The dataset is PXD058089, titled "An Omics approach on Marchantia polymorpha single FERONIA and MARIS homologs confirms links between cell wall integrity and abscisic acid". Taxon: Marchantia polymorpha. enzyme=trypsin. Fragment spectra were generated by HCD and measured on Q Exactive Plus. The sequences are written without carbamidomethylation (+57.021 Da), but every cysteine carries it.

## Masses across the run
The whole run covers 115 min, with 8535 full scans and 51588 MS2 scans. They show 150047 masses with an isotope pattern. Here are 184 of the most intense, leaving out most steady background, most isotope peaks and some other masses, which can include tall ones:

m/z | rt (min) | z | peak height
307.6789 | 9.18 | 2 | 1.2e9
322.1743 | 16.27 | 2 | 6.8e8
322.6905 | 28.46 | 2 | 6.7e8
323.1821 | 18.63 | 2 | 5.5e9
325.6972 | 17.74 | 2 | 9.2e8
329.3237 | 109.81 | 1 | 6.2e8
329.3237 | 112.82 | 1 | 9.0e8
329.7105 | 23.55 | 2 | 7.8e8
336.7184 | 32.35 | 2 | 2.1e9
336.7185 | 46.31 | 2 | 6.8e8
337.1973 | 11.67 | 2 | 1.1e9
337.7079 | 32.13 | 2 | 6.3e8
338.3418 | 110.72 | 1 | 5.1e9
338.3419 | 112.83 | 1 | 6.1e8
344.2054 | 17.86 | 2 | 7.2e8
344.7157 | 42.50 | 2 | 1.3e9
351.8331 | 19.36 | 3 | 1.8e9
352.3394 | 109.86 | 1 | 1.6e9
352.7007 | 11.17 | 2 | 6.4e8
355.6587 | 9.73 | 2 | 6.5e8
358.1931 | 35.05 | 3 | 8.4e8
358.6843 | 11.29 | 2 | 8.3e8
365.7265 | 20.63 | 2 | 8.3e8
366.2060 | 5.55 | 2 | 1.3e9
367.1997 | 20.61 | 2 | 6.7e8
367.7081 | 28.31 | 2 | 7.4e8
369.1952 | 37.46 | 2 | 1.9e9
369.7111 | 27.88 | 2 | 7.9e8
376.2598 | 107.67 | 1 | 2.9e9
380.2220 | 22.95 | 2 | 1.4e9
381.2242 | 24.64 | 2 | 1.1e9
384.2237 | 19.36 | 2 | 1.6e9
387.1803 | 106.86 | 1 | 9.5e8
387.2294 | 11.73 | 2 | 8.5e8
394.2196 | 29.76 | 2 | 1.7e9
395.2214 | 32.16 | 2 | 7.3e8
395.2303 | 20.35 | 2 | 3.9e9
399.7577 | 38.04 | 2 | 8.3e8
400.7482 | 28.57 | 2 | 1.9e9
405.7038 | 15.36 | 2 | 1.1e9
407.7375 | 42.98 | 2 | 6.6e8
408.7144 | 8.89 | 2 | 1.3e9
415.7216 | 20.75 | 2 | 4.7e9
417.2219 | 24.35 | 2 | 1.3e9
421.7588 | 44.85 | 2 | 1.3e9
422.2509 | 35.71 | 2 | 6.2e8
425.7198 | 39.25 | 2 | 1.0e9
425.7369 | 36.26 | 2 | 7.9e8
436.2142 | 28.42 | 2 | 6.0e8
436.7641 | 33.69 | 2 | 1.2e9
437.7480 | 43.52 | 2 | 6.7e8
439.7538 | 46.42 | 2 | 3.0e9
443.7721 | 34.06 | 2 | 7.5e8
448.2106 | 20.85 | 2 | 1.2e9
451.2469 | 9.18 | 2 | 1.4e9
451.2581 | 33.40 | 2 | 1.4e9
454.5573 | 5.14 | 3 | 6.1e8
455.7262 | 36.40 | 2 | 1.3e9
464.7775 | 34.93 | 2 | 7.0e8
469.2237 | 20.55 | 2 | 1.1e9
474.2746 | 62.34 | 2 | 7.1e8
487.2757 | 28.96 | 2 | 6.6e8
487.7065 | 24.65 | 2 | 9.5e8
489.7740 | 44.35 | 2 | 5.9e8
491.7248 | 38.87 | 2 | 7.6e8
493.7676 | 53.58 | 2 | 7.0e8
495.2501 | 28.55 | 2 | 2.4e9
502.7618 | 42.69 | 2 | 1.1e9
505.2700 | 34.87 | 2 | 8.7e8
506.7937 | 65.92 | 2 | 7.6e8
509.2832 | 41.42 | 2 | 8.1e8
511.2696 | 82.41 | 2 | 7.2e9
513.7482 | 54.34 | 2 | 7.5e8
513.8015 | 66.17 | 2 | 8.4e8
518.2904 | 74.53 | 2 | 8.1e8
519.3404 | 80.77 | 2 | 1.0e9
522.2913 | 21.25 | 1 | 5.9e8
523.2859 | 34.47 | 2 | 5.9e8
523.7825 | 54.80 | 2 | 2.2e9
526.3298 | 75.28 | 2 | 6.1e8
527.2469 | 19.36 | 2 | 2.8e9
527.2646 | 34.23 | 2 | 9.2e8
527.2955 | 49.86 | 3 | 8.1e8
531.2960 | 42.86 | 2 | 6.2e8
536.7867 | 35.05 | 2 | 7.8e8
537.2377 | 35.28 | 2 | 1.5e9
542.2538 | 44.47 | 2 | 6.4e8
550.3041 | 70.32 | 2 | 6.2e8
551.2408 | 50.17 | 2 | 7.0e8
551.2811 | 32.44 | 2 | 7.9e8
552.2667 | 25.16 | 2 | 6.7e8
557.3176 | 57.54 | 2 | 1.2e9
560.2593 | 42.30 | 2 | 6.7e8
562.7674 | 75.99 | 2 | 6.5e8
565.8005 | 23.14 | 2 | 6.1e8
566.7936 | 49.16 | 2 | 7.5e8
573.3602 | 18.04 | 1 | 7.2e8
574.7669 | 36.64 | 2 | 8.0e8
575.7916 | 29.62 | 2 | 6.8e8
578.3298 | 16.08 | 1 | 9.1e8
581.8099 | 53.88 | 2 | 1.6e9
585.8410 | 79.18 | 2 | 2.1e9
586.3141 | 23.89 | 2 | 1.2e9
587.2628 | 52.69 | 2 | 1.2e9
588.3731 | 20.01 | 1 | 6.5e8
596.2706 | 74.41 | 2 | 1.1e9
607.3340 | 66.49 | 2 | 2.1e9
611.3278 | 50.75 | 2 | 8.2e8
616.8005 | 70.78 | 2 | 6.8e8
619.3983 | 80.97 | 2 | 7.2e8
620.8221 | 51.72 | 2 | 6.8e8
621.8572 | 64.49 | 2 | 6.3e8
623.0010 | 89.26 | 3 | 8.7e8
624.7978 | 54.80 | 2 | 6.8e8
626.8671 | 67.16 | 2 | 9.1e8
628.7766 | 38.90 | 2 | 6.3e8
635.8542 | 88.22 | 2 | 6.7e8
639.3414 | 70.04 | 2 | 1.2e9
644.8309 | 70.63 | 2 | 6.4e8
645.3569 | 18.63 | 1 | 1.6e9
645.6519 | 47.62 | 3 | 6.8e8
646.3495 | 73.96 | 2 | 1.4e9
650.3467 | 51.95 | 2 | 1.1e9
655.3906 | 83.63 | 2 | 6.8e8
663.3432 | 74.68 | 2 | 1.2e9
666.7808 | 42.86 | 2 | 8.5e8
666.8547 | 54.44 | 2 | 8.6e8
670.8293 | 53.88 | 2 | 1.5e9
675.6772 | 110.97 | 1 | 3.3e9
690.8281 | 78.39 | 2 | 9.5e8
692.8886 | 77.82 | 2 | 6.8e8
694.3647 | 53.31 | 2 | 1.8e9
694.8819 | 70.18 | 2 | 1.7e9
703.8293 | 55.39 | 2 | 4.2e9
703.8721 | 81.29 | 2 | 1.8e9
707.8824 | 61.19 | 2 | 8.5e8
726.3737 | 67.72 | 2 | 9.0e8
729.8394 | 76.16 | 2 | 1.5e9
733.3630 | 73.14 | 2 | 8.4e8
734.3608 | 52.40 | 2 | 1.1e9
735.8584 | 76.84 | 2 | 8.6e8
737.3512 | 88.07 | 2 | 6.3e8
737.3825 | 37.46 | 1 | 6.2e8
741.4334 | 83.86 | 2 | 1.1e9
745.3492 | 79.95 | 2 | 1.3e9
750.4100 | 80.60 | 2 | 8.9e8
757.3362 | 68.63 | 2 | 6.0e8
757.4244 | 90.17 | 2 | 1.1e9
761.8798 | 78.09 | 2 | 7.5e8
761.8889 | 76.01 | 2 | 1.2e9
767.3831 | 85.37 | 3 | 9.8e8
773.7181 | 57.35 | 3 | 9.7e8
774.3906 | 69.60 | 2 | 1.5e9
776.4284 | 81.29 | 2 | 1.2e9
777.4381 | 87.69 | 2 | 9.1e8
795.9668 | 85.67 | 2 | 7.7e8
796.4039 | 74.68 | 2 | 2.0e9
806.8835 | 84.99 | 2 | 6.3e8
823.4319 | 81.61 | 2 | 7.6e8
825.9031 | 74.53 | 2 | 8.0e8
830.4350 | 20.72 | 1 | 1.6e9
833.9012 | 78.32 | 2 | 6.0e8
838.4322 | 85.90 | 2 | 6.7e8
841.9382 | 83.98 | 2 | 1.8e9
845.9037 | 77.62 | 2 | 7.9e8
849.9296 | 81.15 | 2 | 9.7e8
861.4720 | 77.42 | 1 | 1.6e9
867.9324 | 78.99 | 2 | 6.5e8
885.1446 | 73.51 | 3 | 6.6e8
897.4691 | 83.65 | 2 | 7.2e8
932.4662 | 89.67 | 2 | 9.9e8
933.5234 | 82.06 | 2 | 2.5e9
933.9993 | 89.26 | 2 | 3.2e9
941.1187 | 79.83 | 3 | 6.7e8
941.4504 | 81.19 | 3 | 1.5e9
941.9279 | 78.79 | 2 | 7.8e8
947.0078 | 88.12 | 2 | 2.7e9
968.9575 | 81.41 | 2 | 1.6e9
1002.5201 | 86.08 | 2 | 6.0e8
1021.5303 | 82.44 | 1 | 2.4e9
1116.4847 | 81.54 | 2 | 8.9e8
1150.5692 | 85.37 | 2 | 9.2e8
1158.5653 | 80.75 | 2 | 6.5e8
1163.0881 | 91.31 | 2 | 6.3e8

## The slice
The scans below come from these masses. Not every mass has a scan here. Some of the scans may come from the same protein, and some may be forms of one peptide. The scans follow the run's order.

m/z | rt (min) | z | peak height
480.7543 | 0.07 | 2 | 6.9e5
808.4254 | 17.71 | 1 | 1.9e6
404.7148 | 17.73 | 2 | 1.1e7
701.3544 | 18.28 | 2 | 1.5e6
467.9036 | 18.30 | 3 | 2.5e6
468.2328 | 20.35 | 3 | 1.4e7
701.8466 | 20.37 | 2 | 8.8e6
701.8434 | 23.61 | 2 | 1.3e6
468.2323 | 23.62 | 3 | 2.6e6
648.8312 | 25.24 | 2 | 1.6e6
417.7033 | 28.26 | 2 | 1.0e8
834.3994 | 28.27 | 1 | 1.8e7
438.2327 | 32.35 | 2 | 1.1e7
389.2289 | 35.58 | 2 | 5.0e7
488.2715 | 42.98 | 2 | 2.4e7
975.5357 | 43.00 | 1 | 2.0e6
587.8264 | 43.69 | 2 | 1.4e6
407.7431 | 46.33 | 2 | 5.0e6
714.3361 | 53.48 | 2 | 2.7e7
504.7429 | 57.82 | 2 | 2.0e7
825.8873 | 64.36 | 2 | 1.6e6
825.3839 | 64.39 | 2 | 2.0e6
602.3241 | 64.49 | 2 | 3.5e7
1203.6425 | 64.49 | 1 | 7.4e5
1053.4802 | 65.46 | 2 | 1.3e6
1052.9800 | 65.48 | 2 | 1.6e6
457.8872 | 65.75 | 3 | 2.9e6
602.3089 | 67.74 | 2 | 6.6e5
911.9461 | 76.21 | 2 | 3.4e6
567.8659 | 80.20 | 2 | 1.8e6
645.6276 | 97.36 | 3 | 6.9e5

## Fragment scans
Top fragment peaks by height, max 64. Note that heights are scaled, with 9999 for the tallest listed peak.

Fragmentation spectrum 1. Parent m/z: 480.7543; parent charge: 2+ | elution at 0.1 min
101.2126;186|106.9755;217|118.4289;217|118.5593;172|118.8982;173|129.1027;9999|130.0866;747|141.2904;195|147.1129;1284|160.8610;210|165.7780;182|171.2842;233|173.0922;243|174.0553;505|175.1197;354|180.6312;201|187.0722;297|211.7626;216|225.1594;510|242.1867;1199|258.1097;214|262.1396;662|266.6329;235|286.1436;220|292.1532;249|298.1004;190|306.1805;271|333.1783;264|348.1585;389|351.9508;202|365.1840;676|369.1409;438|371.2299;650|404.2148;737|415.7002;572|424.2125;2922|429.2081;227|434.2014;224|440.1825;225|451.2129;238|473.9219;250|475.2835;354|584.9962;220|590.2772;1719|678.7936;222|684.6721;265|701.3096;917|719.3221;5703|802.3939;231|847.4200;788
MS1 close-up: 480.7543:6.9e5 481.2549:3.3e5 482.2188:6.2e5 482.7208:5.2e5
Proposed sequence: LKEGEAADK - 99%
Source protein: W2 domain-containing protein (MARPO_0040s0085, A0A2R6X2S3)
Peak assignments: y1-H2O+ (129.1027), y1-NH3+ (130.0866), y1+ (147.1129), int(EG) (187.0722), b2-NH3+ (225.1594), b2+ (242.1867), int(GEA) (258.1097), y2+ (262.1396), y3+ (333.1783), b3+ (371.2299), y4+ (404.2148), y8-NH3++ (415.7002), y8++ (424.2125), y6+ (590.2772), y7-H2O+ (701.3096), y7+ (719.3221), y8+ (847.4200)

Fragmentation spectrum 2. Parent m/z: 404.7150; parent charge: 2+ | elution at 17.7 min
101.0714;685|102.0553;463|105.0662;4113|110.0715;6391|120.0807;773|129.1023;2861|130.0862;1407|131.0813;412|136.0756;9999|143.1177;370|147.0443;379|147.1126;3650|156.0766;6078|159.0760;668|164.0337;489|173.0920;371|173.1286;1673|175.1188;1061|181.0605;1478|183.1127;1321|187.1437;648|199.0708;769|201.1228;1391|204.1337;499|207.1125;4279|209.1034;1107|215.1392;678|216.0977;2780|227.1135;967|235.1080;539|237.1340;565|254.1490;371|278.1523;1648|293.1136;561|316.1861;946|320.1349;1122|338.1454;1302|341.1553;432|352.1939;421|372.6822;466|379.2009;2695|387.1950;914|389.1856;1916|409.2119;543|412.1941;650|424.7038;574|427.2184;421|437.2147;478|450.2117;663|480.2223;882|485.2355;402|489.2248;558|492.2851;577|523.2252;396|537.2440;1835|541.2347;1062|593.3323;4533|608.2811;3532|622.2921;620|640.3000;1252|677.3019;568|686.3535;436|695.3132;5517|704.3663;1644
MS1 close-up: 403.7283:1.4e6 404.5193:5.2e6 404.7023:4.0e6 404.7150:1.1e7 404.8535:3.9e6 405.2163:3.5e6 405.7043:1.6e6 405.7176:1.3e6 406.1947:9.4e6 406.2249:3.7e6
Proposed sequence: SQTITMK - 90%
Source protein: W2 domain-containing protein (MARPO_0040s0085, A0A2R6X2S3)
Peak assignments: immonium Q (101.0714), y1-H2O+ (129.1023), y1-NH3+ (130.0862), y1+ (147.1126), b2-NH3+ (199.0708), b2+ (216.0977), y2+ (278.1523), int(TIT) (316.1861), y6-H2O++ (352.1939), y3+ (379.2009), y4+ (492.2851), y5+ (593.3323), y6-NH3+ (704.3663)
Likely co-fragmented peptide: AYEAHVEANAH, 3+, precursor 404.52. Ions: y1+ (156.0766), y2+ (227.1135), b2+ (235.1080), y3+ (341.1553), y4+ (412.1941), y5+ (541.2347), y6+ (640.3000)

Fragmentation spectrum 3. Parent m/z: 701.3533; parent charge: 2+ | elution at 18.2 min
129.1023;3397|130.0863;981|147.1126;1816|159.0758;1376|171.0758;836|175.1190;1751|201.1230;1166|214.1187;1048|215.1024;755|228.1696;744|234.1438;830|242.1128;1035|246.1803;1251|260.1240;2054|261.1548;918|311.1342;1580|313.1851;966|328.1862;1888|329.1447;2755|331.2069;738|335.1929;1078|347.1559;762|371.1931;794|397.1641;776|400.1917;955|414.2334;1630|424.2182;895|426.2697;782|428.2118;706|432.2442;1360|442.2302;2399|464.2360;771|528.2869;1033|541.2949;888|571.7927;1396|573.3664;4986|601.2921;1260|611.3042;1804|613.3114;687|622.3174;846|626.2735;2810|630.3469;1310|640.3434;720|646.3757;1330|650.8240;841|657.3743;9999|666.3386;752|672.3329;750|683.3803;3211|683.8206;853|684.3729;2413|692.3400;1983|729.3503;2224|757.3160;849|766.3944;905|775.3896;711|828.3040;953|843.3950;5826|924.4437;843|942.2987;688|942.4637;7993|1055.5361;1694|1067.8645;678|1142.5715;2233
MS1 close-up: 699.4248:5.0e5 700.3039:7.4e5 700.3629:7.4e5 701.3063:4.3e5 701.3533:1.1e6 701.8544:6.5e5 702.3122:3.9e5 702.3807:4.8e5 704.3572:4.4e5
Proposed sequence: TGTSIVNGAHETSK - 99%
Source protein: W2 domain-containing protein (MARPO_0040s0085, A0A2R6X2S3)
Peak assignments: y1-H2O+ (129.1023), y1-NH3+ (130.0863), y1+ (147.1126), b2+ (159.0758), int(SI) (201.1230), int(VN) (214.1187), y2+ (234.1438), b3-H2O+ (242.1128), b3+ (260.1240), b4-H2O+ (329.1447), y3+ (335.1929), b4+ (347.1559), int(SIVN) (414.2334), b5-H2O+ (442.2302), y4+ (464.2360), b6-H2O+ (541.2949), y11++ (571.7927), y5+ (601.2921), y12-H2O++ (613.3114), y12++ (622.3174), y13++ (650.8240), y6+ (672.3329), prec-H2O++ (692.3400), y7+ (729.3503), y8+ (843.3950), y9-H2O+ (924.4437), y9+ (942.4637), y10+ (1055.5361), y11+ (1142.5715)

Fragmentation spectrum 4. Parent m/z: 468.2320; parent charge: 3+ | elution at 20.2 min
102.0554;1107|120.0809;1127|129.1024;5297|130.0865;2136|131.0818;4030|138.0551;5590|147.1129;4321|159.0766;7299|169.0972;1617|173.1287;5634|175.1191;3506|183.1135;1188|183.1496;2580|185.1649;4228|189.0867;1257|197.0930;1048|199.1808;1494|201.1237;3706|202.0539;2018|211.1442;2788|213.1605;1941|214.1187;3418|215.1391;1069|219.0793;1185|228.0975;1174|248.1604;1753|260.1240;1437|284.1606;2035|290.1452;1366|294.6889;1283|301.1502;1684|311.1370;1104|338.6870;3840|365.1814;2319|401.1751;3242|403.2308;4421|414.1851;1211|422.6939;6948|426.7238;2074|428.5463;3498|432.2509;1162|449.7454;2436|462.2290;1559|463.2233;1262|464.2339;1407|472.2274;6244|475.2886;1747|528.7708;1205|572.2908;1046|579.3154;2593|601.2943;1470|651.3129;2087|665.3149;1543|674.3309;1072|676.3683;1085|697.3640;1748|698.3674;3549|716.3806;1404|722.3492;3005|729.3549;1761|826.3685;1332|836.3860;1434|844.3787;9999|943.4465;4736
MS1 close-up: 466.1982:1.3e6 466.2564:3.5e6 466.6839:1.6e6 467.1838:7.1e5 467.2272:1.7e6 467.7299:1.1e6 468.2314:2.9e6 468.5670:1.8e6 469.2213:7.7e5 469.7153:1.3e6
Against scan 3, the neutral mass is about 0.98 Da heavier. Recurring here: that scan's b2+, b3+, y1+, y4+, y5+ and y7+. Shifted by that mass, divided by the ion's charge: that scan's y8+ to 844.3787, y9+ to 943.4465, y11++ to 572.2908.
Proposed sequence: TGTSIVN[+0.9840]GAHETSK - 99%
Source protein: W2 domain-containing protein (MARPO_0040s0085, A0A2R6X2S3)
Peak assignments: immonium E (102.0554), y1-H2O+ (129.1024), y1-NH3+ (130.0865), a2+ (131.0818), y1+ (147.1129), b2+ (159.0766), int(SI-CO) (173.1287), int(SI-H2O) (183.1135), int(IV-CO) (185.1649), int(TS) (189.0867), int(SI) (201.1237), int(IV) (213.1605), b3+ (260.1240), y5++ (301.1502), y7++ (365.1814), y8-NH3++ (414.1851), y8++ (422.6939), prec-H2O+++ (462.2290), y9-H2O++ (463.2233), y4+ (464.2339), y9++ (472.2274), y10++ (528.7708), y11++ (572.2908), y5+ (601.2943), b7+ (674.3309), y7+ (729.3549), y8-H2O+ (826.3685), y8+ (844.3787), y9+ (943.4465)

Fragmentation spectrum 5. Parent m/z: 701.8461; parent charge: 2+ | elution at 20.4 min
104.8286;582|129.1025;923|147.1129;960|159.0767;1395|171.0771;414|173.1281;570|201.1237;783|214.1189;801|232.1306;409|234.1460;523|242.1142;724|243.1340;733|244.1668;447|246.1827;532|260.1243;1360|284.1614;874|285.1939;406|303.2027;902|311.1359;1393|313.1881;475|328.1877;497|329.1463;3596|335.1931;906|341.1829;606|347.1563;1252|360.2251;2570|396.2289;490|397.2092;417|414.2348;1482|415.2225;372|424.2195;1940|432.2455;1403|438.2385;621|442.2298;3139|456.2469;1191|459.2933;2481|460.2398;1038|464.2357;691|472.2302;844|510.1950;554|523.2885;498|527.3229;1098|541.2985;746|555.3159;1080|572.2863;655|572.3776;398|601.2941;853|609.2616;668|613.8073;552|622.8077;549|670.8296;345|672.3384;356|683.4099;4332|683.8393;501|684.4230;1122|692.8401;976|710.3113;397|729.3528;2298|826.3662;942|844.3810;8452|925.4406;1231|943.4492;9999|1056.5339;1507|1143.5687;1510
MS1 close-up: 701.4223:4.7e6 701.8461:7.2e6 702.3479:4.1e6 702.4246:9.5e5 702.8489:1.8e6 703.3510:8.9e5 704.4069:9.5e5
Same neutral mass as scan 4, at another charge and at about the same time. The peaks in common include scan 4's y1+, y4+, y5+, y7+, y8+, y9+, y9++ and y11++.
Proposed sequence: TGTSIVN[+0.9840]GAHETSK - 99%
Source protein: W2 domain-containing protein (MARPO_0040s0085, A0A2R6X2S3)
Peak assignments: y1-H2O+ (129.1025), y1+ (147.1129), b2+ (159.0767), int(SI-CO) (173.1281), int(SI) (201.1237), a3+ (232.1306), y2+ (234.1460), b3-H2O+ (242.1142), b3+ (260.1243), int(IVN[+0.9840]) (328.1877), b4-H2O+ (329.1463), y3+ (335.1931), b4+ (347.1563), int(SIVN[+0.9840]) (415.2225), a5+ (432.2455), b5-H2O+ (442.2298), b5+ (460.2398), y4+ (464.2357), y9++ (472.2302), b6-H2O+ (541.2985), y11++ (572.2863), y5+ (601.2941), y12-H2O++ (613.8073), y12++ (622.8077), y6+ (672.3384), prec-H2O++ (692.8401), y7+ (729.3528), y8-H2O+ (826.3662), y8+ (844.3810), y9-H2O+ (925.4406), y9+ (943.4492), y10+ (1056.5339), y11+ (1143.5687)

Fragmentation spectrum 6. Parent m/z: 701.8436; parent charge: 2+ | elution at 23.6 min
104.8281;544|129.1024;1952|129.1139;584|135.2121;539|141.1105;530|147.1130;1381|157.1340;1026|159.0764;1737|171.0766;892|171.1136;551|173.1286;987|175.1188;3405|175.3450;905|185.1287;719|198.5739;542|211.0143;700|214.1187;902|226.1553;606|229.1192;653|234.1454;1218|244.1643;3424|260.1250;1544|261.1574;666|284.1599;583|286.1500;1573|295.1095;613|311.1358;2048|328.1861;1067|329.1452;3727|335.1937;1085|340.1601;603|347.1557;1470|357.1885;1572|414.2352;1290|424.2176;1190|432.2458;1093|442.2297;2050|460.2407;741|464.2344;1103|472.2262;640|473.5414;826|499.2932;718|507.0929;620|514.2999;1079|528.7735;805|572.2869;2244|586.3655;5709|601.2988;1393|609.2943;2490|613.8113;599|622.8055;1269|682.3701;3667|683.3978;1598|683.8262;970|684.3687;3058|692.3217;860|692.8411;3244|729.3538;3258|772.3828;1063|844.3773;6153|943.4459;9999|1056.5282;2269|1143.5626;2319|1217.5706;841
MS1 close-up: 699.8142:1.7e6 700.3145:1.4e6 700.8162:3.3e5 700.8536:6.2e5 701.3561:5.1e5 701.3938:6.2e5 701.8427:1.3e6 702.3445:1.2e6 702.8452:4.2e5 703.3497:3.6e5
Same neutral mass as scan 4, at another charge, but 3 min later. Recurring here: that scan's y4+, y5+, y7+, y8+, y9+, y9++, y10++ and y11++.
Proposed sequence: TGTSIVN[+0.9840]GAHETSK - 99%
Source protein: W2 domain-containing protein (MARPO_0040s0085, A0A2R6X2S3)
Peak assignments: y1-H2O+ (129.1024), y1+ (147.1130), b2+ (159.0764), y2+ (234.1454), b3+ (260.1250), int(IVN[+0.9840]) (328.1861), b4-H2O+ (329.1452), y3+ (335.1937), b4+ (347.1557), a5+ (432.2458), b5-H2O+ (442.2297), b5+ (460.2407), y4+ (464.2344), y9++ (472.2262), y10++ (528.7735), y11++ (572.2869), y5+ (601.2988), y12-H2O++ (613.8113), y12++ (622.8055), prec-H2O++ (692.8411), y7+ (729.3538), y8+ (844.3773), y9+ (943.4459), y10+ (1056.5282), y11+ (1143.5626)

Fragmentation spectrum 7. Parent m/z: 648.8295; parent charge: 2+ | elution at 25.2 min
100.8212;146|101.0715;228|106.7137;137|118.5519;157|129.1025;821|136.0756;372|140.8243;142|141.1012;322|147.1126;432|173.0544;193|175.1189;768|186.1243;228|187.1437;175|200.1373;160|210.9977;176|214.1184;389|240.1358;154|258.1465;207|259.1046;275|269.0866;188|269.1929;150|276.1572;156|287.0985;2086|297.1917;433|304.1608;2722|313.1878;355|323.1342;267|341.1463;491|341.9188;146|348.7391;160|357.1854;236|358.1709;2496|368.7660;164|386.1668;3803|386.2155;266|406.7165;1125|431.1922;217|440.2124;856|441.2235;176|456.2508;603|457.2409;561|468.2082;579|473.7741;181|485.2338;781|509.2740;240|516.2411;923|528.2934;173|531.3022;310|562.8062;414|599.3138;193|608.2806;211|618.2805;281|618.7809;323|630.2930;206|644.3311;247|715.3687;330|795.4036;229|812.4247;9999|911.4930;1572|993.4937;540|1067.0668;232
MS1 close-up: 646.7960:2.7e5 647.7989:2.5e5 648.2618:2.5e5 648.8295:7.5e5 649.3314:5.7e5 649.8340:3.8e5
Proposed sequence: GDNVVPAKPDER - 99%
Source protein: SWI/SNF complex subunit SWI3D (AXG93_3986s1110, A0A176VTG7)
Peak assignments: b2+ (173.0544), y1+ (175.1189), int(NV-CO) (186.1243), int(AK) (200.1373), int(NV) (214.1184), a3+ (259.1046), b3-H2O+ (269.0866), b3+ (287.0985), int(PAK) (297.1917), y2+ (304.1608), int(NVV) (313.1878), a4+ (358.1709), b4+ (386.1668), y7++ (406.7165), y8++ (456.2508), a5+ (457.2409), b5-NH3+ (468.2082), b5+ (485.2338), int(PAKPD) (509.2740), y4+ (516.2411), y10++ (562.8062), y5+ (644.3311), y6+ (715.3687), y7-NH3+ (795.4036), y7+ (812.4247), y8+ (911.4930), b10+ (993.4937)

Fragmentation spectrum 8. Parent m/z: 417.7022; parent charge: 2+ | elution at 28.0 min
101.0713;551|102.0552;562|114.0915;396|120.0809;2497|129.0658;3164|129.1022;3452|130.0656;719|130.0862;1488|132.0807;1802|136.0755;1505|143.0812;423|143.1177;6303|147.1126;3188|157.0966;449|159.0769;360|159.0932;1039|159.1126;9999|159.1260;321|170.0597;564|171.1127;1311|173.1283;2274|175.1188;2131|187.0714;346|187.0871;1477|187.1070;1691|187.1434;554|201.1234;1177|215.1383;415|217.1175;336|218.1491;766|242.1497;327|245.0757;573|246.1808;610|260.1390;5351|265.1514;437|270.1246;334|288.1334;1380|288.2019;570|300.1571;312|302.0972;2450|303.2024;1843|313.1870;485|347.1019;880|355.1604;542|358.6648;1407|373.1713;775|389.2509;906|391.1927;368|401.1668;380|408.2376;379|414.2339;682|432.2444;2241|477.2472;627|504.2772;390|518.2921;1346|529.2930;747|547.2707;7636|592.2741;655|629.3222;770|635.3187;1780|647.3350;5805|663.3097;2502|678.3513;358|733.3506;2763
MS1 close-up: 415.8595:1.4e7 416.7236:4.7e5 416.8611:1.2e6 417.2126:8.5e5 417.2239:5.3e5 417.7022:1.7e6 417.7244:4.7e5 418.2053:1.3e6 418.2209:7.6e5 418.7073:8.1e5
Proposed sequence: TWDEGVK - 99%
Source protein: Glutaredoxin-dependent peroxiredoxin (AXG93_3217s1600, A0A176VXN0)
Peak assignments: immonium E (102.0552), y1-H2O+ (129.1022), y1-NH3+ (130.0862), y1+ (147.1126), immonium W (159.0932), y2+ (246.1808), a2+ (260.1390), b2-H2O+ (270.1246), b2+ (288.1334), int(DEG) (302.0972), y3+ (303.2024), y6-NH3++ (358.6648), int(DEGV) (401.1668), y4-H2O+ (414.2339), y4+ (432.2444), y5+ (547.2707), y6+ (733.3506)

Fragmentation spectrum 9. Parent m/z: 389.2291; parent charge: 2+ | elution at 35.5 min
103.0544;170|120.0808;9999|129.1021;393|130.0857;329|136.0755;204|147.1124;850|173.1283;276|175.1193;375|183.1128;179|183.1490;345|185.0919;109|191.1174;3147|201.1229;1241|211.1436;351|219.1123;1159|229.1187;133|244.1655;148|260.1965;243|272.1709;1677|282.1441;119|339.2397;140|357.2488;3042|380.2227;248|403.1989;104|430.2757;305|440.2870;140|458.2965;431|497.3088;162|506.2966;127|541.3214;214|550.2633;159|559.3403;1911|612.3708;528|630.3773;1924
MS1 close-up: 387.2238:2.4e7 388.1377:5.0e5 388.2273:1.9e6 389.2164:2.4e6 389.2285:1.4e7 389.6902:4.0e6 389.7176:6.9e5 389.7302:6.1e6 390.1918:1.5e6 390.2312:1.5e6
Proposed sequence: FATTPLK - 99%
Source protein: Glutaredoxin-dependent peroxiredoxin (AXG93_3217s1600, A0A176VXN0)
Peak assignments: immonium F (120.0808), y1-H2O+ (129.1021), y1-NH3+ (130.0857), y1+ (147.1124), int(PL-CO) (183.1490), a2+ (191.1174), int(PL) (211.1436), b2+ (219.1123), y2+ (260.1965), y3-H2O+ (339.2397), y3+ (357.2488), prec-H2O++ (380.2227), b4-H2O+ (403.1989), y4-H2O+ (440.2870), y4+ (458.2965), y5+ (559.3403), y6-H2O+ (612.3708), y6+ (630.3773)

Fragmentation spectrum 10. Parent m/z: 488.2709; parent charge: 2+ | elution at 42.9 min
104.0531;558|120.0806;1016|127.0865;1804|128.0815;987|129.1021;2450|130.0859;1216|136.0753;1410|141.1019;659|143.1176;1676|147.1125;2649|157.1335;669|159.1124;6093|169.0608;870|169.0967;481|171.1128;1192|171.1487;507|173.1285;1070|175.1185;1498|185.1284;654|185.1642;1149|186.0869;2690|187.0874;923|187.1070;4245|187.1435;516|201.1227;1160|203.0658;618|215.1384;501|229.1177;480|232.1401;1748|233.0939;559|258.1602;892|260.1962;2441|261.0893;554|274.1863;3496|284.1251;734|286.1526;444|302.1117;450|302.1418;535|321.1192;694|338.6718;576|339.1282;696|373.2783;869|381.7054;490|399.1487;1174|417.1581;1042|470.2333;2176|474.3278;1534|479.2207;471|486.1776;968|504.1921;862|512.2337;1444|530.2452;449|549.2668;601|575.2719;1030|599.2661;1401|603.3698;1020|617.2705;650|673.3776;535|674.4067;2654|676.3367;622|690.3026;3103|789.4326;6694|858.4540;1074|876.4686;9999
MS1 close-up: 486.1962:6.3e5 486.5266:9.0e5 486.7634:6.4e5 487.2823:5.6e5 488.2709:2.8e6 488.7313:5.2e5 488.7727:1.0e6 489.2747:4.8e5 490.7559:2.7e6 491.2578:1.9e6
Proposed sequence: VSDAETILK - 99%
Source protein: Glutaredoxin-dependent peroxiredoxin (AXG93_3217s1600, A0A176VXN0)
Peak assignments: y1-H2O+ (129.1021), y1-NH3+ (130.0859), y1+ (147.1125), a2+ (159.1124), b2-H2O+ (169.0967), b2+ (187.1070), int(TI-CO) (187.1435), int(SD) (203.0658), int(TI) (215.1384), y2+ (260.1962), b3-H2O+ (284.1251), y3+ (373.2783), int(DAET) (417.1581), y4+ (474.3278), y5+ (603.3698), y6+ (674.4067), y7+ (789.4326), y8-H2O+ (858.4540), y8+ (876.4686)

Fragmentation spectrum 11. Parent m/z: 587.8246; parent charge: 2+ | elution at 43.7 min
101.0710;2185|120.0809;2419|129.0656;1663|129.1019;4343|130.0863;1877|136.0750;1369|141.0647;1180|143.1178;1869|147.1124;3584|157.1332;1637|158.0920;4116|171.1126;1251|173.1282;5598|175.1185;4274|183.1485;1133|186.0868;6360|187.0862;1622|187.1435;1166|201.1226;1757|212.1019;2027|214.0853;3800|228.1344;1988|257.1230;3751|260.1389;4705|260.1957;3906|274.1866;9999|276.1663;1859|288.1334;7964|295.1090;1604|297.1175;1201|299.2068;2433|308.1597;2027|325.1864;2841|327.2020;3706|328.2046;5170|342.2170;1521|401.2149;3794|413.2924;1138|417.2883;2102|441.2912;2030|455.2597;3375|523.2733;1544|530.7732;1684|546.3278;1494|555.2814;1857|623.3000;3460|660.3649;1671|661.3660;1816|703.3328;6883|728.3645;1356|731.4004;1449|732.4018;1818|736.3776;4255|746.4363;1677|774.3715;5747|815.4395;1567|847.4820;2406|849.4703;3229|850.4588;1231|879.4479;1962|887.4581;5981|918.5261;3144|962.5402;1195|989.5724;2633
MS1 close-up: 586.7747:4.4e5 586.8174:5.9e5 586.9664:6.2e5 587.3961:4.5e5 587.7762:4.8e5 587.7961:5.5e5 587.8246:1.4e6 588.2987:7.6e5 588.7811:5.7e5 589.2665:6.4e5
Proposed sequence: NAAATSLASAAVK - 99%
Source protein: SWI/SNF complex subunit SWI3D (AXG93_3986s1110, A0A176VTG7)
Peak assignments: y1-H2O+ (129.1019), y1-NH3+ (130.0863), y1+ (147.1124), a2+ (158.0920), b2+ (186.0868), b3+ (257.1230), y3-H2O+ (299.2068), y6+ (546.3278), y8+ (746.4363), y9+ (847.4820), y10+ (918.5261), y11+ (989.5724)

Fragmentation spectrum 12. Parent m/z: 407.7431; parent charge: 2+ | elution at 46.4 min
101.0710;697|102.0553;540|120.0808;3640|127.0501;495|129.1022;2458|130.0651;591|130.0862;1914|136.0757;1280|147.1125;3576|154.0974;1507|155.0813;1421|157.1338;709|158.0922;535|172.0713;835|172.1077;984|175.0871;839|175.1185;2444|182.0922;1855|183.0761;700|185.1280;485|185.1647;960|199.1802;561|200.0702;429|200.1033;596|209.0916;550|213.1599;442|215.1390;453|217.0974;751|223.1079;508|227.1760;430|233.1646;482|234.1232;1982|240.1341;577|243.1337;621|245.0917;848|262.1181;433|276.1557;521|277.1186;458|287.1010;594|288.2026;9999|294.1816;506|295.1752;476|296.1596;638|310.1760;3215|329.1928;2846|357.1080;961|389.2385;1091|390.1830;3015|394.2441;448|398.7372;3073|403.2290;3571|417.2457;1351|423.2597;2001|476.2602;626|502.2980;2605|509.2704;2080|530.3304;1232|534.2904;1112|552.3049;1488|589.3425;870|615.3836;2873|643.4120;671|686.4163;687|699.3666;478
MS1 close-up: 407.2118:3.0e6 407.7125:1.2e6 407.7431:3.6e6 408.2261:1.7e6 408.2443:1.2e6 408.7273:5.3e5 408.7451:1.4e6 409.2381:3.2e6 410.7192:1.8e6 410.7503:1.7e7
Proposed sequence: QAIVDIR - 85% or QALVDLR - 15%
I/L variants: identical fragment masses.
Source protein: non-specific serine/threonine protein kinase (AXG93_854s1050, A0A176VFP5)
Peak assignments (first sequence): a1+ (101.0710), y1-NH3+ (158.0922), a2+ (172.1077), y1+ (175.1185), b2-H2O+ (182.0922), b2-NH3+ (183.0761), b2+ (200.1033), y2+ (288.2026), b3-H2O+ (295.1752), b3-NH3+ (296.1596), b4-H2O+ (394.2441), prec-H2O++ (398.7372), y3+ (403.2290), y4+ (502.2980), b5-H2O+ (509.2704), y5+ (615.3836), y6+ (686.4163)

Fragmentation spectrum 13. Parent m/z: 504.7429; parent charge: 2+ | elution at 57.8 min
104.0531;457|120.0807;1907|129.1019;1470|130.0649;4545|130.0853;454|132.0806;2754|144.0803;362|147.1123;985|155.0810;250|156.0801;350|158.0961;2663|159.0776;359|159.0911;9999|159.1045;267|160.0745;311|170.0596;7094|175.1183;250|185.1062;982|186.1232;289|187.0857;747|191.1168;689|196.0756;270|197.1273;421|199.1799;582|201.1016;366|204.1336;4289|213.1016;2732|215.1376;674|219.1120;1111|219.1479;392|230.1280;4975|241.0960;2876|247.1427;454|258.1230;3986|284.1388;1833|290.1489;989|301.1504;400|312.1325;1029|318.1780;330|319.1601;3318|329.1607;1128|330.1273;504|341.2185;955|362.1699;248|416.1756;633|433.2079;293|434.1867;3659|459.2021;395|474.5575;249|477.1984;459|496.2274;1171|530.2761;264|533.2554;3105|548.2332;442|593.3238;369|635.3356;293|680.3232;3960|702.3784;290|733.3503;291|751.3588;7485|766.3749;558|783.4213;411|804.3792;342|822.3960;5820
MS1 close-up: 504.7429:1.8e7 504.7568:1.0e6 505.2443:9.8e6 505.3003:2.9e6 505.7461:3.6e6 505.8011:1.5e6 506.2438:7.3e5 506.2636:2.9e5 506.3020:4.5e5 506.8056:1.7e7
Proposed sequence: WAAFVDDGK - 99%
Source protein: Glutaredoxin-dependent peroxiredoxin (AXG93_3217s1600, A0A176VXN0)
Peak assignments: immonium F (120.0807), y1-H2O+ (129.1019), y1-NH3+ (130.0853), y1+ (147.1123), immonium W (159.0911), y2-H2O+ (186.1232), int(AF-CO) (191.1168), y2+ (204.1336), int(AF) (219.1120), int(FV-CO) (219.1479), a2+ (230.1280), int(FV) (247.1427), b2+ (258.1230), int(AAF) (290.1489), y3-H2O+ (301.1504), int(AFV) (318.1780), y3+ (319.1601), b3+ (329.1607), int(VDD) (330.1273), int(FVD) (362.1699), y4-H2O+ (416.1756), int(AFVD) (433.2079), y4+ (434.1867), int(FVDD) (477.1984), prec-NH3++ (496.2274), y5+ (533.2554), y6+ (680.3232), y7-H2O+ (733.3503), y7+ (751.3588), y8-H2O+ (804.3792), y8+ (822.3960)

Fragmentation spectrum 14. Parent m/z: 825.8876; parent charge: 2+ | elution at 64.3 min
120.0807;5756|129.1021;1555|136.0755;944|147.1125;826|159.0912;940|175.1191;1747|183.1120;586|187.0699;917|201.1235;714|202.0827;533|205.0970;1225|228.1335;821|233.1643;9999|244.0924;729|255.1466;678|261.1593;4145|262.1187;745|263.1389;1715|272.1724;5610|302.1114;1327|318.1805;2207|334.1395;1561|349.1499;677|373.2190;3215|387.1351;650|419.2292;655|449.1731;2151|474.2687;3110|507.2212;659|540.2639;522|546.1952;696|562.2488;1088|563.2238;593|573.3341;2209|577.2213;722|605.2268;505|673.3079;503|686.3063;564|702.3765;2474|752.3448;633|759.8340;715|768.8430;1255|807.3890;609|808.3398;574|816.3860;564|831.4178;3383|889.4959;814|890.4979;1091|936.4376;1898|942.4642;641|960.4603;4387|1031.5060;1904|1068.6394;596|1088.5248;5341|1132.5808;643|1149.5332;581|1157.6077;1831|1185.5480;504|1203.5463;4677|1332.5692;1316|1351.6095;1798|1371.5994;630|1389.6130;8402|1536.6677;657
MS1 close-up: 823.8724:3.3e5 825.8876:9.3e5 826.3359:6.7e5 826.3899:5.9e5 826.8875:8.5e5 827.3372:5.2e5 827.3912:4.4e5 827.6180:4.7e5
Proposed sequence: IFGEDGAEEEVTTPR via the M+1 peak - 99%
Source protein: Homing endonuclease LAGLIDADG domain-containing protein (AXG93_2117s1080, A0A176VN03)
Peak assignments: immonium F (120.0807), y1+ (175.1191), int(VT-H2O) (183.1120), int(GE) (187.0699), int(VT) (201.1235), int(FG) (205.0970), a2+ (233.1643), int(DGA) (244.0924), y2-NH3+ (255.1466), b2+ (261.1593), y2+ (272.1724), b3+ (318.1805), int(FGE) (334.1395), y3+ (373.2190), y4+ (474.2687), b5+ (562.2488), y5+ (573.3341), y13-H2O++ (686.3063), y6+ (702.3765), y14-H2O++ (759.8340), y14++ (768.8430), prec-H2O++ (816.3860), y7+ (831.4178), y8+ (960.4603), y9+ (1031.5060), y10+ (1088.5248), y11-H2O+ (1185.5480), y11+ (1203.5463), y13-H2O+ (1371.5994), y13+ (1389.6130), y14+ (1536.6677)

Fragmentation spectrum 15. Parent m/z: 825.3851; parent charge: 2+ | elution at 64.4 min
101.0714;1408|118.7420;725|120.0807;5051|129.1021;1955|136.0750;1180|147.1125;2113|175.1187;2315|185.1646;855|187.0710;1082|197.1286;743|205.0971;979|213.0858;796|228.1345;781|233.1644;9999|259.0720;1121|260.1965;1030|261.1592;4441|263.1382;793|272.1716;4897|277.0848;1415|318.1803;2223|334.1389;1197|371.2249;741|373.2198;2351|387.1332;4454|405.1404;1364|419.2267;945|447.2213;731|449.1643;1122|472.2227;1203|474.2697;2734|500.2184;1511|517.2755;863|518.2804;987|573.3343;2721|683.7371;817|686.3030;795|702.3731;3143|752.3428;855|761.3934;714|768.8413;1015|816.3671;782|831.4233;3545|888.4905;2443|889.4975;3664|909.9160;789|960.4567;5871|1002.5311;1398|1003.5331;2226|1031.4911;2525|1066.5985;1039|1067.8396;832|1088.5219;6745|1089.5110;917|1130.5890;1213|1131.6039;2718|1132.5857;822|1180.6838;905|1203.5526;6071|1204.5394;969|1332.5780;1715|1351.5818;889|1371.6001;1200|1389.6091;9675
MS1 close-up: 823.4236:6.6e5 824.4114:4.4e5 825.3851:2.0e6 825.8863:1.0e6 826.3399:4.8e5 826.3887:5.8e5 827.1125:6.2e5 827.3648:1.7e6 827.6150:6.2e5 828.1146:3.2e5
Proposed sequence: IFGEDGAEEEVTTPR - 99%
Source protein: Homing endonuclease LAGLIDADG domain-containing protein (AXG93_2117s1080, A0A176VN03)
Peak assignments: immonium F (120.0807), y1+ (175.1187), int(GE) (187.0710), int(FG) (205.0971), a2+ (233.1644), b2+ (261.1592), y2+ (272.1716), b3+ (318.1803), int(FGE) (334.1389), y3+ (373.2198), a4+ (419.2267), b4+ (447.2213), int(FGED) (449.1643), y8-NH3++ (472.2227), y4+ (474.2697), y5+ (573.3343), y13-H2O++ (686.3030), y6+ (702.3731), y14++ (768.8413), prec-H2O++ (816.3671), y7+ (831.4233), y8+ (960.4567), y9+ (1031.4911), y10+ (1088.5219), y11+ (1203.5526), y12+ (1332.5780), y13-H2O+ (1371.6001), y13+ (1389.6091)
Likely co-fragmented peptide: EM[+15.9949]QIQNPTAIM[+15.9949]IAR, 2+, precursor 824.41. Ions: b2+ (277.0848), b3+ (405.1404), y8+ (888.4905), y9+ (1002.5311), y10+ (1130.5890)

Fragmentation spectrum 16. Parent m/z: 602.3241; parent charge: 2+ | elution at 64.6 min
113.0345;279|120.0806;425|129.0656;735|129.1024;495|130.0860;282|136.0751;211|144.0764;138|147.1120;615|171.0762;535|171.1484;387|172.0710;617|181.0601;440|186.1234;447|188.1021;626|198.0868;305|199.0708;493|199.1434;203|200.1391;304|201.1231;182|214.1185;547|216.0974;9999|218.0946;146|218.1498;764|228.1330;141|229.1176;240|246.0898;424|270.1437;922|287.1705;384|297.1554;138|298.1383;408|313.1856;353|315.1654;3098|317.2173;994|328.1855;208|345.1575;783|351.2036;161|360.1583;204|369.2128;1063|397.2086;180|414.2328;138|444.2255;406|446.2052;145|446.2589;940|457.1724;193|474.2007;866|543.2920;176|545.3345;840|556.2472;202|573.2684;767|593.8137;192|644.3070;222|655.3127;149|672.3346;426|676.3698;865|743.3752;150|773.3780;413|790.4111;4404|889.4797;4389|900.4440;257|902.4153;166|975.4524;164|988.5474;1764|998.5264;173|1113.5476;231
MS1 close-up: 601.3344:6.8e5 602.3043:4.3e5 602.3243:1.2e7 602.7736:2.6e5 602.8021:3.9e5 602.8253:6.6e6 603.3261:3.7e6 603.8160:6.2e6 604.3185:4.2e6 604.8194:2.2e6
Proposed sequence: TNVVNMVEVAK - 99%
Source protein: W2 domain-containing protein (MARPO_0040s0085, A0A2R6X2S3)
Peak assignments: y1-H2O+ (129.1024), y1-NH3+ (130.0860), y1+ (147.1120), int(VV-CO) (171.1484), int(NV-CO) (186.1234), a2+ (188.1021), b2-H2O+ (198.0868), b2-NH3+ (199.0708), int(VV) (199.1434), y2-H2O+ (200.1391), y2-NH3+ (201.1231), int(NV) (214.1185), b2+ (216.0974), int(NM-CO) (218.0946), y2+ (218.1498), int(VE) (229.1176), int(NM) (246.0898), a3+ (287.1705), b3-H2O+ (297.1554), b3-NH3+ (298.1383), int(NVV) (313.1856), b3+ (315.1654), y3+ (317.2173), int(VEV) (328.1855), int(VNM) (345.1575), int(MVE) (360.1583), b4-NH3+ (397.2086), b4+ (414.2328), int(VVNM) (444.2255), y4+ (446.2589), int(NMVE) (474.2007), prec-NH3++ (593.8137), y6+ (676.3698), y7-NH3+ (773.3780), y7+ (790.4111), y8+ (889.4797), y9+ (988.5474)

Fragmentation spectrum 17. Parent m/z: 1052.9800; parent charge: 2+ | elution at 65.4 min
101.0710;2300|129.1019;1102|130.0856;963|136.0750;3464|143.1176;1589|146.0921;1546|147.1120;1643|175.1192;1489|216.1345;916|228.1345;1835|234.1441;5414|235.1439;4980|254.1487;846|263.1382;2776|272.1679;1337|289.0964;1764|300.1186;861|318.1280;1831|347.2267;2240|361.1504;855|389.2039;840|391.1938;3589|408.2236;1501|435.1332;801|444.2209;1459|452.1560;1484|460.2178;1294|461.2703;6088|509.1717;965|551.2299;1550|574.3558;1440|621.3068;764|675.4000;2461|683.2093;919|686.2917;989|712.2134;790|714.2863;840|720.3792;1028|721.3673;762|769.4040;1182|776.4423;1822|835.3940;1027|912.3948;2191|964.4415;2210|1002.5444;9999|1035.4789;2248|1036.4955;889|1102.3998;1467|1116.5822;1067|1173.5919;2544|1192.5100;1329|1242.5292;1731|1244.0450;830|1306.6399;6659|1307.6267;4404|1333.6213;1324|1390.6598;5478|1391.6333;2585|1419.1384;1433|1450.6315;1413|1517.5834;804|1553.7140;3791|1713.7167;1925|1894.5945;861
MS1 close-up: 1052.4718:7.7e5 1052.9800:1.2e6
Proposed sequence: YVQCYGCGNPETTINISK via the M+1 peak - 99%
Source protein: W2 domain-containing protein (MARPO_0040s0085, A0A2R6X2S3)
Peak assignments: immonium Q (101.0710), y1-H2O+ (129.1019), y1-NH3+ (130.0856), immonium Y (136.0750), y1+ (147.1120), y2-H2O+ (216.1345), int(VQ) (228.1345), y2+ (234.1441), a2+ (235.1439), b2+ (263.1382), int(QC) (289.0964), y3+ (347.2267), b3+ (391.1938), int(QCY) (452.1560), y4+ (461.2703), b4+ (551.2299), y5+ (574.3558), y6+ (675.4000), a5+ (686.2917), b5+ (714.2863), y7+ (776.4423), y16-H2O++ (912.3948), y9+ (1002.5444), b9+ (1102.3998), y10+ (1116.5822), y11+ (1173.5919), y12+ (1333.6213), y13+ (1390.6598), y14+ (1553.7140)

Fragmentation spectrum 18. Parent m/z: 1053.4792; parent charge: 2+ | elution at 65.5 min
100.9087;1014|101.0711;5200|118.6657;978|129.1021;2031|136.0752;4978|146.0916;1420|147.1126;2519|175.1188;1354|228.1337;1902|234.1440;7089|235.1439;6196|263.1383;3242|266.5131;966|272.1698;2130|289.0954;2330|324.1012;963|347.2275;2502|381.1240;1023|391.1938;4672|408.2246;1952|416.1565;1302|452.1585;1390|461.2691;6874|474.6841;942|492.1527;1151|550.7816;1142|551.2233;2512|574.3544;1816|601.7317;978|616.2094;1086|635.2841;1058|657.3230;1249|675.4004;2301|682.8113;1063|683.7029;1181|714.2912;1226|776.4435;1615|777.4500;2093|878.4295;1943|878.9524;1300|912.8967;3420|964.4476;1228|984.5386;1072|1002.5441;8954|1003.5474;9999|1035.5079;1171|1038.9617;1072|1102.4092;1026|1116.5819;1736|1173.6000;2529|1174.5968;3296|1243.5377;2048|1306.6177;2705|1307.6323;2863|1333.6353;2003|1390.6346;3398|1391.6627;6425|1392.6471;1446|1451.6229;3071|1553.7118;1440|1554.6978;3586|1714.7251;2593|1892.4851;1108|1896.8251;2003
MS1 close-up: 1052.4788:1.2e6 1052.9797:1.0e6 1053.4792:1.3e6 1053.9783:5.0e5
Proposed sequence: YVQCYGCGNPETTINISK via the M+2 peak - 99%
Source protein: W2 domain-containing protein (MARPO_0040s0085, A0A2R6X2S3)
Peak assignments: immonium Q (101.0711), y1-H2O+ (129.1021), immonium Y (136.0752), y1+ (147.1126), int(VQ) (228.1337), y2+ (234.1440), a2+ (235.1439), b2+ (263.1383), int(QC) (289.0954), int(CY) (324.1012), y3+ (347.2275), int(CYG) (381.1240), b3+ (391.1938), int(QCY) (452.1585), y4+ (461.2691), b4+ (551.2233), y5+ (574.3544), y6+ (675.4004), b5+ (714.2912), y7+ (776.4435), y7+ isotope (777.4500), y16-NH3++ (912.8967), y9-H2O+ (984.5386), y9+ (1002.5441), y9+ isotope (1003.5474), b9+ (1102.4092), y10+ (1116.5819), y11+ (1173.6000), y11+ isotope (1174.5968), y12+ (1333.6353), y14+ (1553.7118)

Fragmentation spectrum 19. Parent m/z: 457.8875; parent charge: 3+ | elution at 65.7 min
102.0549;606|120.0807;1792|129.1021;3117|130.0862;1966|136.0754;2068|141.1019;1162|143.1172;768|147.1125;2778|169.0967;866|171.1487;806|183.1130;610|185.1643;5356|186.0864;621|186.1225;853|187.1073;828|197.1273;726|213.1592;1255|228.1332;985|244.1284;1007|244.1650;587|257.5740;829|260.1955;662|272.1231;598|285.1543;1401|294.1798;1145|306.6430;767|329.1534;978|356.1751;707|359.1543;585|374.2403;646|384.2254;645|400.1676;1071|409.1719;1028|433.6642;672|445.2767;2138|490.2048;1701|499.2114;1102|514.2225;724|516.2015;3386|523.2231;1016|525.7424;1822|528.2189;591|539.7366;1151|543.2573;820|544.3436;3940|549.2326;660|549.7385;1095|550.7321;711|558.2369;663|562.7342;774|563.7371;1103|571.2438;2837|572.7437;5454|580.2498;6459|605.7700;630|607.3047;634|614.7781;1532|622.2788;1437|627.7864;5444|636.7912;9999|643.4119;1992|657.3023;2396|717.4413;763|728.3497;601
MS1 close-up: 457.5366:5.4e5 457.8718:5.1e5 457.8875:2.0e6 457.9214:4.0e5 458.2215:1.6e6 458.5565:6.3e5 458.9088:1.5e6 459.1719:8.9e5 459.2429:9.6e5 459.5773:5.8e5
Proposed sequence: VLNVETAPSEFK + a calcium ion in place of two protons (+37.947 Da) (site open) - 90%
Source protein: Glutaredoxin-dependent peroxiredoxin (AXG93_3217s1600, A0A176VXN0)
Peak assignments: immonium E (102.0549), immonium F (120.0807), y1-H2O+ (129.1021), y1-NH3+ (130.0862), y1+ (147.1125), a2+ (185.1643), b2+ (213.1592), y2+ (294.1798), y9-H2O++ (514.2225), y9++ (523.2231), y10-H2O++ (571.2438), y10++ (580.2498), y5+ (607.3047), y11-H2O++ (627.7864), y11++ (636.7912)

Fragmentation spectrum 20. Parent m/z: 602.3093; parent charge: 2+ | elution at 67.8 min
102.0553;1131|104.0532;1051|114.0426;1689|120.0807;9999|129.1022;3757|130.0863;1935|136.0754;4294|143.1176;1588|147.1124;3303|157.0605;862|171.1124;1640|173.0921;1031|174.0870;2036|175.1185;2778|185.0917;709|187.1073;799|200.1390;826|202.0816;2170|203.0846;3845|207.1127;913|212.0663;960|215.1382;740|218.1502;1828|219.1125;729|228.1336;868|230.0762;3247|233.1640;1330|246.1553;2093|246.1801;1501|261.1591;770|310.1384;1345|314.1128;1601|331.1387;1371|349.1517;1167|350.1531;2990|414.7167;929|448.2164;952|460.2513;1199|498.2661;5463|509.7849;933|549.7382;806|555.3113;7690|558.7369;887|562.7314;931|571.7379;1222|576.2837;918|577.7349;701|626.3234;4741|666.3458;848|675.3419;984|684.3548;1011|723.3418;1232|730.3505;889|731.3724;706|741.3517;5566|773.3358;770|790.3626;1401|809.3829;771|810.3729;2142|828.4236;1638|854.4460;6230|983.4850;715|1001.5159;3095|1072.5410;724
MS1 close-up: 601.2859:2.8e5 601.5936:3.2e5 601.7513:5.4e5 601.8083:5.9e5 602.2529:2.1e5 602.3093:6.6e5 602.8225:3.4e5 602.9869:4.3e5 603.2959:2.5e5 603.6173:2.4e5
Proposed sequence: NSFGLEPPDVK via the M+1 peak - 99%
Source protein: SWI/SNF complex subunit SWI3D (AXG93_3986s1110, A0A176VTG7)
Peak assignments: immonium E (102.0553), immonium F (120.0807), y1-H2O+ (129.1022), y1-NH3+ (130.0863), y1+ (147.1124), a2+ (174.0870), b2+ (202.0816), y2+ (246.1801), int(PPD) (310.1384), b3-H2O+ (331.1387), b3+ (349.1517), y5+ (555.3113), y6-H2O+ (666.3458), y6+ (684.3548)

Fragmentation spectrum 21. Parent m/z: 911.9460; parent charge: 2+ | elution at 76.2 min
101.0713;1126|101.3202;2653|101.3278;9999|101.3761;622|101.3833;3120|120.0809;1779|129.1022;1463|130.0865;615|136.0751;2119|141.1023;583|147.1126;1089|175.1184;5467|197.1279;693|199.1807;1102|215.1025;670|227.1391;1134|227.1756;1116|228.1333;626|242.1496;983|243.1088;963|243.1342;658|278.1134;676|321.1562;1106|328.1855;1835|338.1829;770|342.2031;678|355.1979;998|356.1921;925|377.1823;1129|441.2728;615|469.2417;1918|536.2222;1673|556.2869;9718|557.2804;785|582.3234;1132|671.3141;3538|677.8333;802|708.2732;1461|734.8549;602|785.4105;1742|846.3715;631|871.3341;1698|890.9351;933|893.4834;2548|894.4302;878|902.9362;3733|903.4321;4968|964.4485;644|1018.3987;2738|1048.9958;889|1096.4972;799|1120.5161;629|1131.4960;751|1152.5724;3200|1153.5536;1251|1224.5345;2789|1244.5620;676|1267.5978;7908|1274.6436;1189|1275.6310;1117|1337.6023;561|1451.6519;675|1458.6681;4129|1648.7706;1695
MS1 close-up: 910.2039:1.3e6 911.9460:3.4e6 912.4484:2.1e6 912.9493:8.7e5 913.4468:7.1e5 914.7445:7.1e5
Proposed sequence: [+42.0106]-ALQNIGAGNRDDAFYR - 99%
Source protein: W2 domain-containing protein (MARPO_0040s0085, A0A2R6X2S3)
Peak assignments: immonium Q (101.0713), immonium F (120.0809), immonium Y (136.0751), y1+ (175.1184), b2+ (227.1391), int(NI) (228.1333), int(LQ) (242.1496), int(QN) (243.1088), y2-NH3+ (321.1562), y2+ (338.1829), b3+ (355.1979), int(LQN) (356.1921), b4+ (469.2417), y4+ (556.2869), b5+ (582.3234), y5+ (671.3141), y12++ (677.8333), y13++ (734.8549), prec-H2O++ (902.9362), prec-NH3++ (903.4321), b11+ (1152.5724), y11-NH3+ (1224.5345), b12+ (1267.5978), y13-NH3+ (1451.6519), b15+ (1648.7706)

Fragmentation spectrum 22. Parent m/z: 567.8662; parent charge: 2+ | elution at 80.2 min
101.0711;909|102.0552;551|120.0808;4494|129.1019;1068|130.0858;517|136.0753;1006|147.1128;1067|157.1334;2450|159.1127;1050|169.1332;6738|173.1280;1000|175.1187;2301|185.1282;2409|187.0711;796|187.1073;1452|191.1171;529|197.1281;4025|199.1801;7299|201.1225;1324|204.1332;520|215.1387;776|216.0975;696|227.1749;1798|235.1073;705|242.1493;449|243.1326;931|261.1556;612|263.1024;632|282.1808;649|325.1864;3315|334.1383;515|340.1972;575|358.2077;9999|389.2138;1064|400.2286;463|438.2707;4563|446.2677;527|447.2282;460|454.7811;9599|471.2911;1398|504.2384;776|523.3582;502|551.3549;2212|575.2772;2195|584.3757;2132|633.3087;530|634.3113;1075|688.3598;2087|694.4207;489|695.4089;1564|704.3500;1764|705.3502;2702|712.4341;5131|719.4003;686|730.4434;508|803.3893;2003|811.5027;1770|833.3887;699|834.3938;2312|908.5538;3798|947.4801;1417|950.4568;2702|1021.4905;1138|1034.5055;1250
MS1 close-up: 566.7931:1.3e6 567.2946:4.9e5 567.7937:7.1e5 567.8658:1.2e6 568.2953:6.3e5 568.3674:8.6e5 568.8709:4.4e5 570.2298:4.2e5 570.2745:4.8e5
Proposed sequence: IIPVQLIPGGK - 99%
Source protein: Hypoxanthine phosphoribosyltransferase (AXG93_4542s1240, A0A176W1X1)
Peak assignments: immonium Q (101.0711), y1-H2O+ (129.1019), y1-NH3+ (130.0858), y1+ (147.1128), int(PV-CO) (169.1332), y2-NH3+ (187.1073), int(PV) (197.1281), a2+ (199.1801), y2+ (204.1332), b2+ (227.1749), int(QL) (242.1493), y3+ (261.1556), int(PVQ) (325.1864), y4-H2O+ (340.1972), y4+ (358.2077), int(IPVQ) (438.2707), y9-NH3++ (446.2677), y9++ (454.7811), y5+ (471.2911), a5+ (523.3582), b5+ (551.3549), y6+ (584.3757), y7-NH3+ (695.4089), y7+ (712.4341), y8+ (811.5027), y9+ (908.5538)

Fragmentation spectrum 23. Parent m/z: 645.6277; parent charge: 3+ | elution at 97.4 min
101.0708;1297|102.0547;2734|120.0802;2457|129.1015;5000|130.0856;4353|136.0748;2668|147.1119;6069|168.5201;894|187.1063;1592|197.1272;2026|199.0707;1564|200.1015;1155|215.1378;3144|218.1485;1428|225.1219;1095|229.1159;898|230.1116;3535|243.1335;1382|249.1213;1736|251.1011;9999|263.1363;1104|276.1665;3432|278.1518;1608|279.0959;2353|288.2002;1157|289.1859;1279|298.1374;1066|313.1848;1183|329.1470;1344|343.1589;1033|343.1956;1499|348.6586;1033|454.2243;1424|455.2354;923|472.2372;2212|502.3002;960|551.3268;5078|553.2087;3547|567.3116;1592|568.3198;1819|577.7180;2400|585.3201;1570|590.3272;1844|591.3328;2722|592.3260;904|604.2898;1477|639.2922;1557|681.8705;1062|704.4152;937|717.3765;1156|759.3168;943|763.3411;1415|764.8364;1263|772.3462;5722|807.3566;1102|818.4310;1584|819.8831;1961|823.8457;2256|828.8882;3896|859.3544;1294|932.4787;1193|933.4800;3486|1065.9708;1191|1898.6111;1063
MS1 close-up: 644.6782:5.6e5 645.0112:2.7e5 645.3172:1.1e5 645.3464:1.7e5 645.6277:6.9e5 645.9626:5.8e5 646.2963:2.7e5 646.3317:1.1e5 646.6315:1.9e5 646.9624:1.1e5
Proposed sequence: no reliable match

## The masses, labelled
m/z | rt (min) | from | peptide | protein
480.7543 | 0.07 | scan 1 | LKEGEAADK | W2 domain-containing protein (A0A2R6X2S3)
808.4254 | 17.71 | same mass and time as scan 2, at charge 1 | SQTITMK | W2 domain-containing protein (A0A2R6X2S3)
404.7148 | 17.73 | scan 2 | SQTITMK | W2 domain-containing protein (A0A2R6X2S3)
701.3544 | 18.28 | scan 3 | TGTSIVNGAHETSK | W2 domain-containing protein (A0A2R6X2S3)
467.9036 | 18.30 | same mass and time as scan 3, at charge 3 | TGTSIVNGAHETSK | W2 domain-containing protein (A0A2R6X2S3)
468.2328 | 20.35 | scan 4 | TGTSIVN[+0.9840]GAHETSK | W2 domain-containing protein (A0A2R6X2S3)
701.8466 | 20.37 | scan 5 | TGTSIVN[+0.9840]GAHETSK | W2 domain-containing protein (A0A2R6X2S3)
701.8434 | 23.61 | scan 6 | TGTSIVN[+0.9840]GAHETSK | W2 domain-containing protein (A0A2R6X2S3)
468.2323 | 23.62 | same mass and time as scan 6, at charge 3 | TGTSIVN[+0.9840]GAHETSK | W2 domain-containing protein (A0A2R6X2S3)
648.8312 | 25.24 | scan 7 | GDNVVPAKPDER | SWI/SNF complex subunit SWI3D (A0A176VTG7)
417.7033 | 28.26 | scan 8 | TWDEGVK | Glutaredoxin-dependent peroxiredoxin (A0A176VXN0)
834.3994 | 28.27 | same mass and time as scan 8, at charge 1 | TWDEGVK | Glutaredoxin-dependent peroxiredoxin (A0A176VXN0)
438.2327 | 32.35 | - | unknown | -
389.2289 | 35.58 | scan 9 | FATTPLK | Glutaredoxin-dependent peroxiredoxin (A0A176VXN0)
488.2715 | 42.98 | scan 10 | VSDAETILK | Glutaredoxin-dependent peroxiredoxin (A0A176VXN0)
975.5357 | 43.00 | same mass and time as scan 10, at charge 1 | VSDAETILK | Glutaredoxin-dependent peroxiredoxin (A0A176VXN0)
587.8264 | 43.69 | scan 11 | NAAATSLASAAVK | SWI/SNF complex subunit SWI3D (A0A176VTG7)
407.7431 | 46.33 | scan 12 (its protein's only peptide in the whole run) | QAIVDIR | non-specific serine/threonine protein kinase (A0A176VFP5) (rests on one peptide)
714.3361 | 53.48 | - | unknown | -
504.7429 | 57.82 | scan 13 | WAAFVDDGK | Glutaredoxin-dependent peroxiredoxin (A0A176VXN0)
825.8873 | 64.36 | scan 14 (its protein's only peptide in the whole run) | IFGEDGAEEEVTTPR via the M+1 peak | Homing endonuclease LAGLIDADG domain-containing protein (A0A176VN03) (rests on one peptide)
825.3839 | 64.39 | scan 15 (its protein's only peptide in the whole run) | IFGEDGAEEEVTTPR | Homing endonuclease LAGLIDADG domain-containing protein (A0A176VN03) (rests on one peptide)
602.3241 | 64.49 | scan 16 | TNVVNMVEVAK | W2 domain-containing protein (A0A2R6X2S3)
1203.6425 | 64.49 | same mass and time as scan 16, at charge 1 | TNVVNMVEVAK | W2 domain-containing protein (A0A2R6X2S3)
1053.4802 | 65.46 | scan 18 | YVQCYGCGNPETTINISK via the M+2 peak | W2 domain-containing protein (A0A2R6X2S3)
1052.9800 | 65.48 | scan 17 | YVQCYGCGNPETTINISK via the M+1 peak | W2 domain-containing protein (A0A2R6X2S3)
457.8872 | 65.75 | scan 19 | VLNVETAPSEFK, carrying a calcium ion in place of two protons (+37.947 Da) at an undetermined site | Glutaredoxin-dependent peroxiredoxin (A0A176VXN0)
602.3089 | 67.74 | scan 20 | NSFGLEPPDVK via the M+1 peak | SWI/SNF complex subunit SWI3D (A0A176VTG7)
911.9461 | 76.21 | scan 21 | [+42.0106]-ALQNIGAGNRDDAFYR | W2 domain-containing protein (A0A2R6X2S3)
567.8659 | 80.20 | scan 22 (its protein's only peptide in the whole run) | IIPVQLIPGGK | Hypoxanthine phosphoribosyltransferase (A0A176W1X1) (rests on one peptide)
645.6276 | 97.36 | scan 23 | unknown | -

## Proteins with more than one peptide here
- Scans 1, 2, 3, 4, 5, 6, 16, 17, 18 and 21: 6 peptides of W2 domain-containing protein (MARPO_0040s0085, A0A2R6X2S3). These scans cover residues 2-17, 36-46, 73-86, 98-122 and 166-174 of its 450 residues.
- Scans 7, 11 and 20: 3 peptides of SWI/SNF complex subunit SWI3D (AXG93_3986s1110, A0A176VTG7). These scans cover residues 672-694 and 825-837 of its 1024 residues.
- Scans 8, 9, 10, 13 and 19: 5 peptides of Glutaredoxin-dependent peroxiredoxin (AXG93_3217s1600, A0A176VXN0). These scans cover residues 47-53, 56-62, 192-200 and 203-223 of its 225 residues.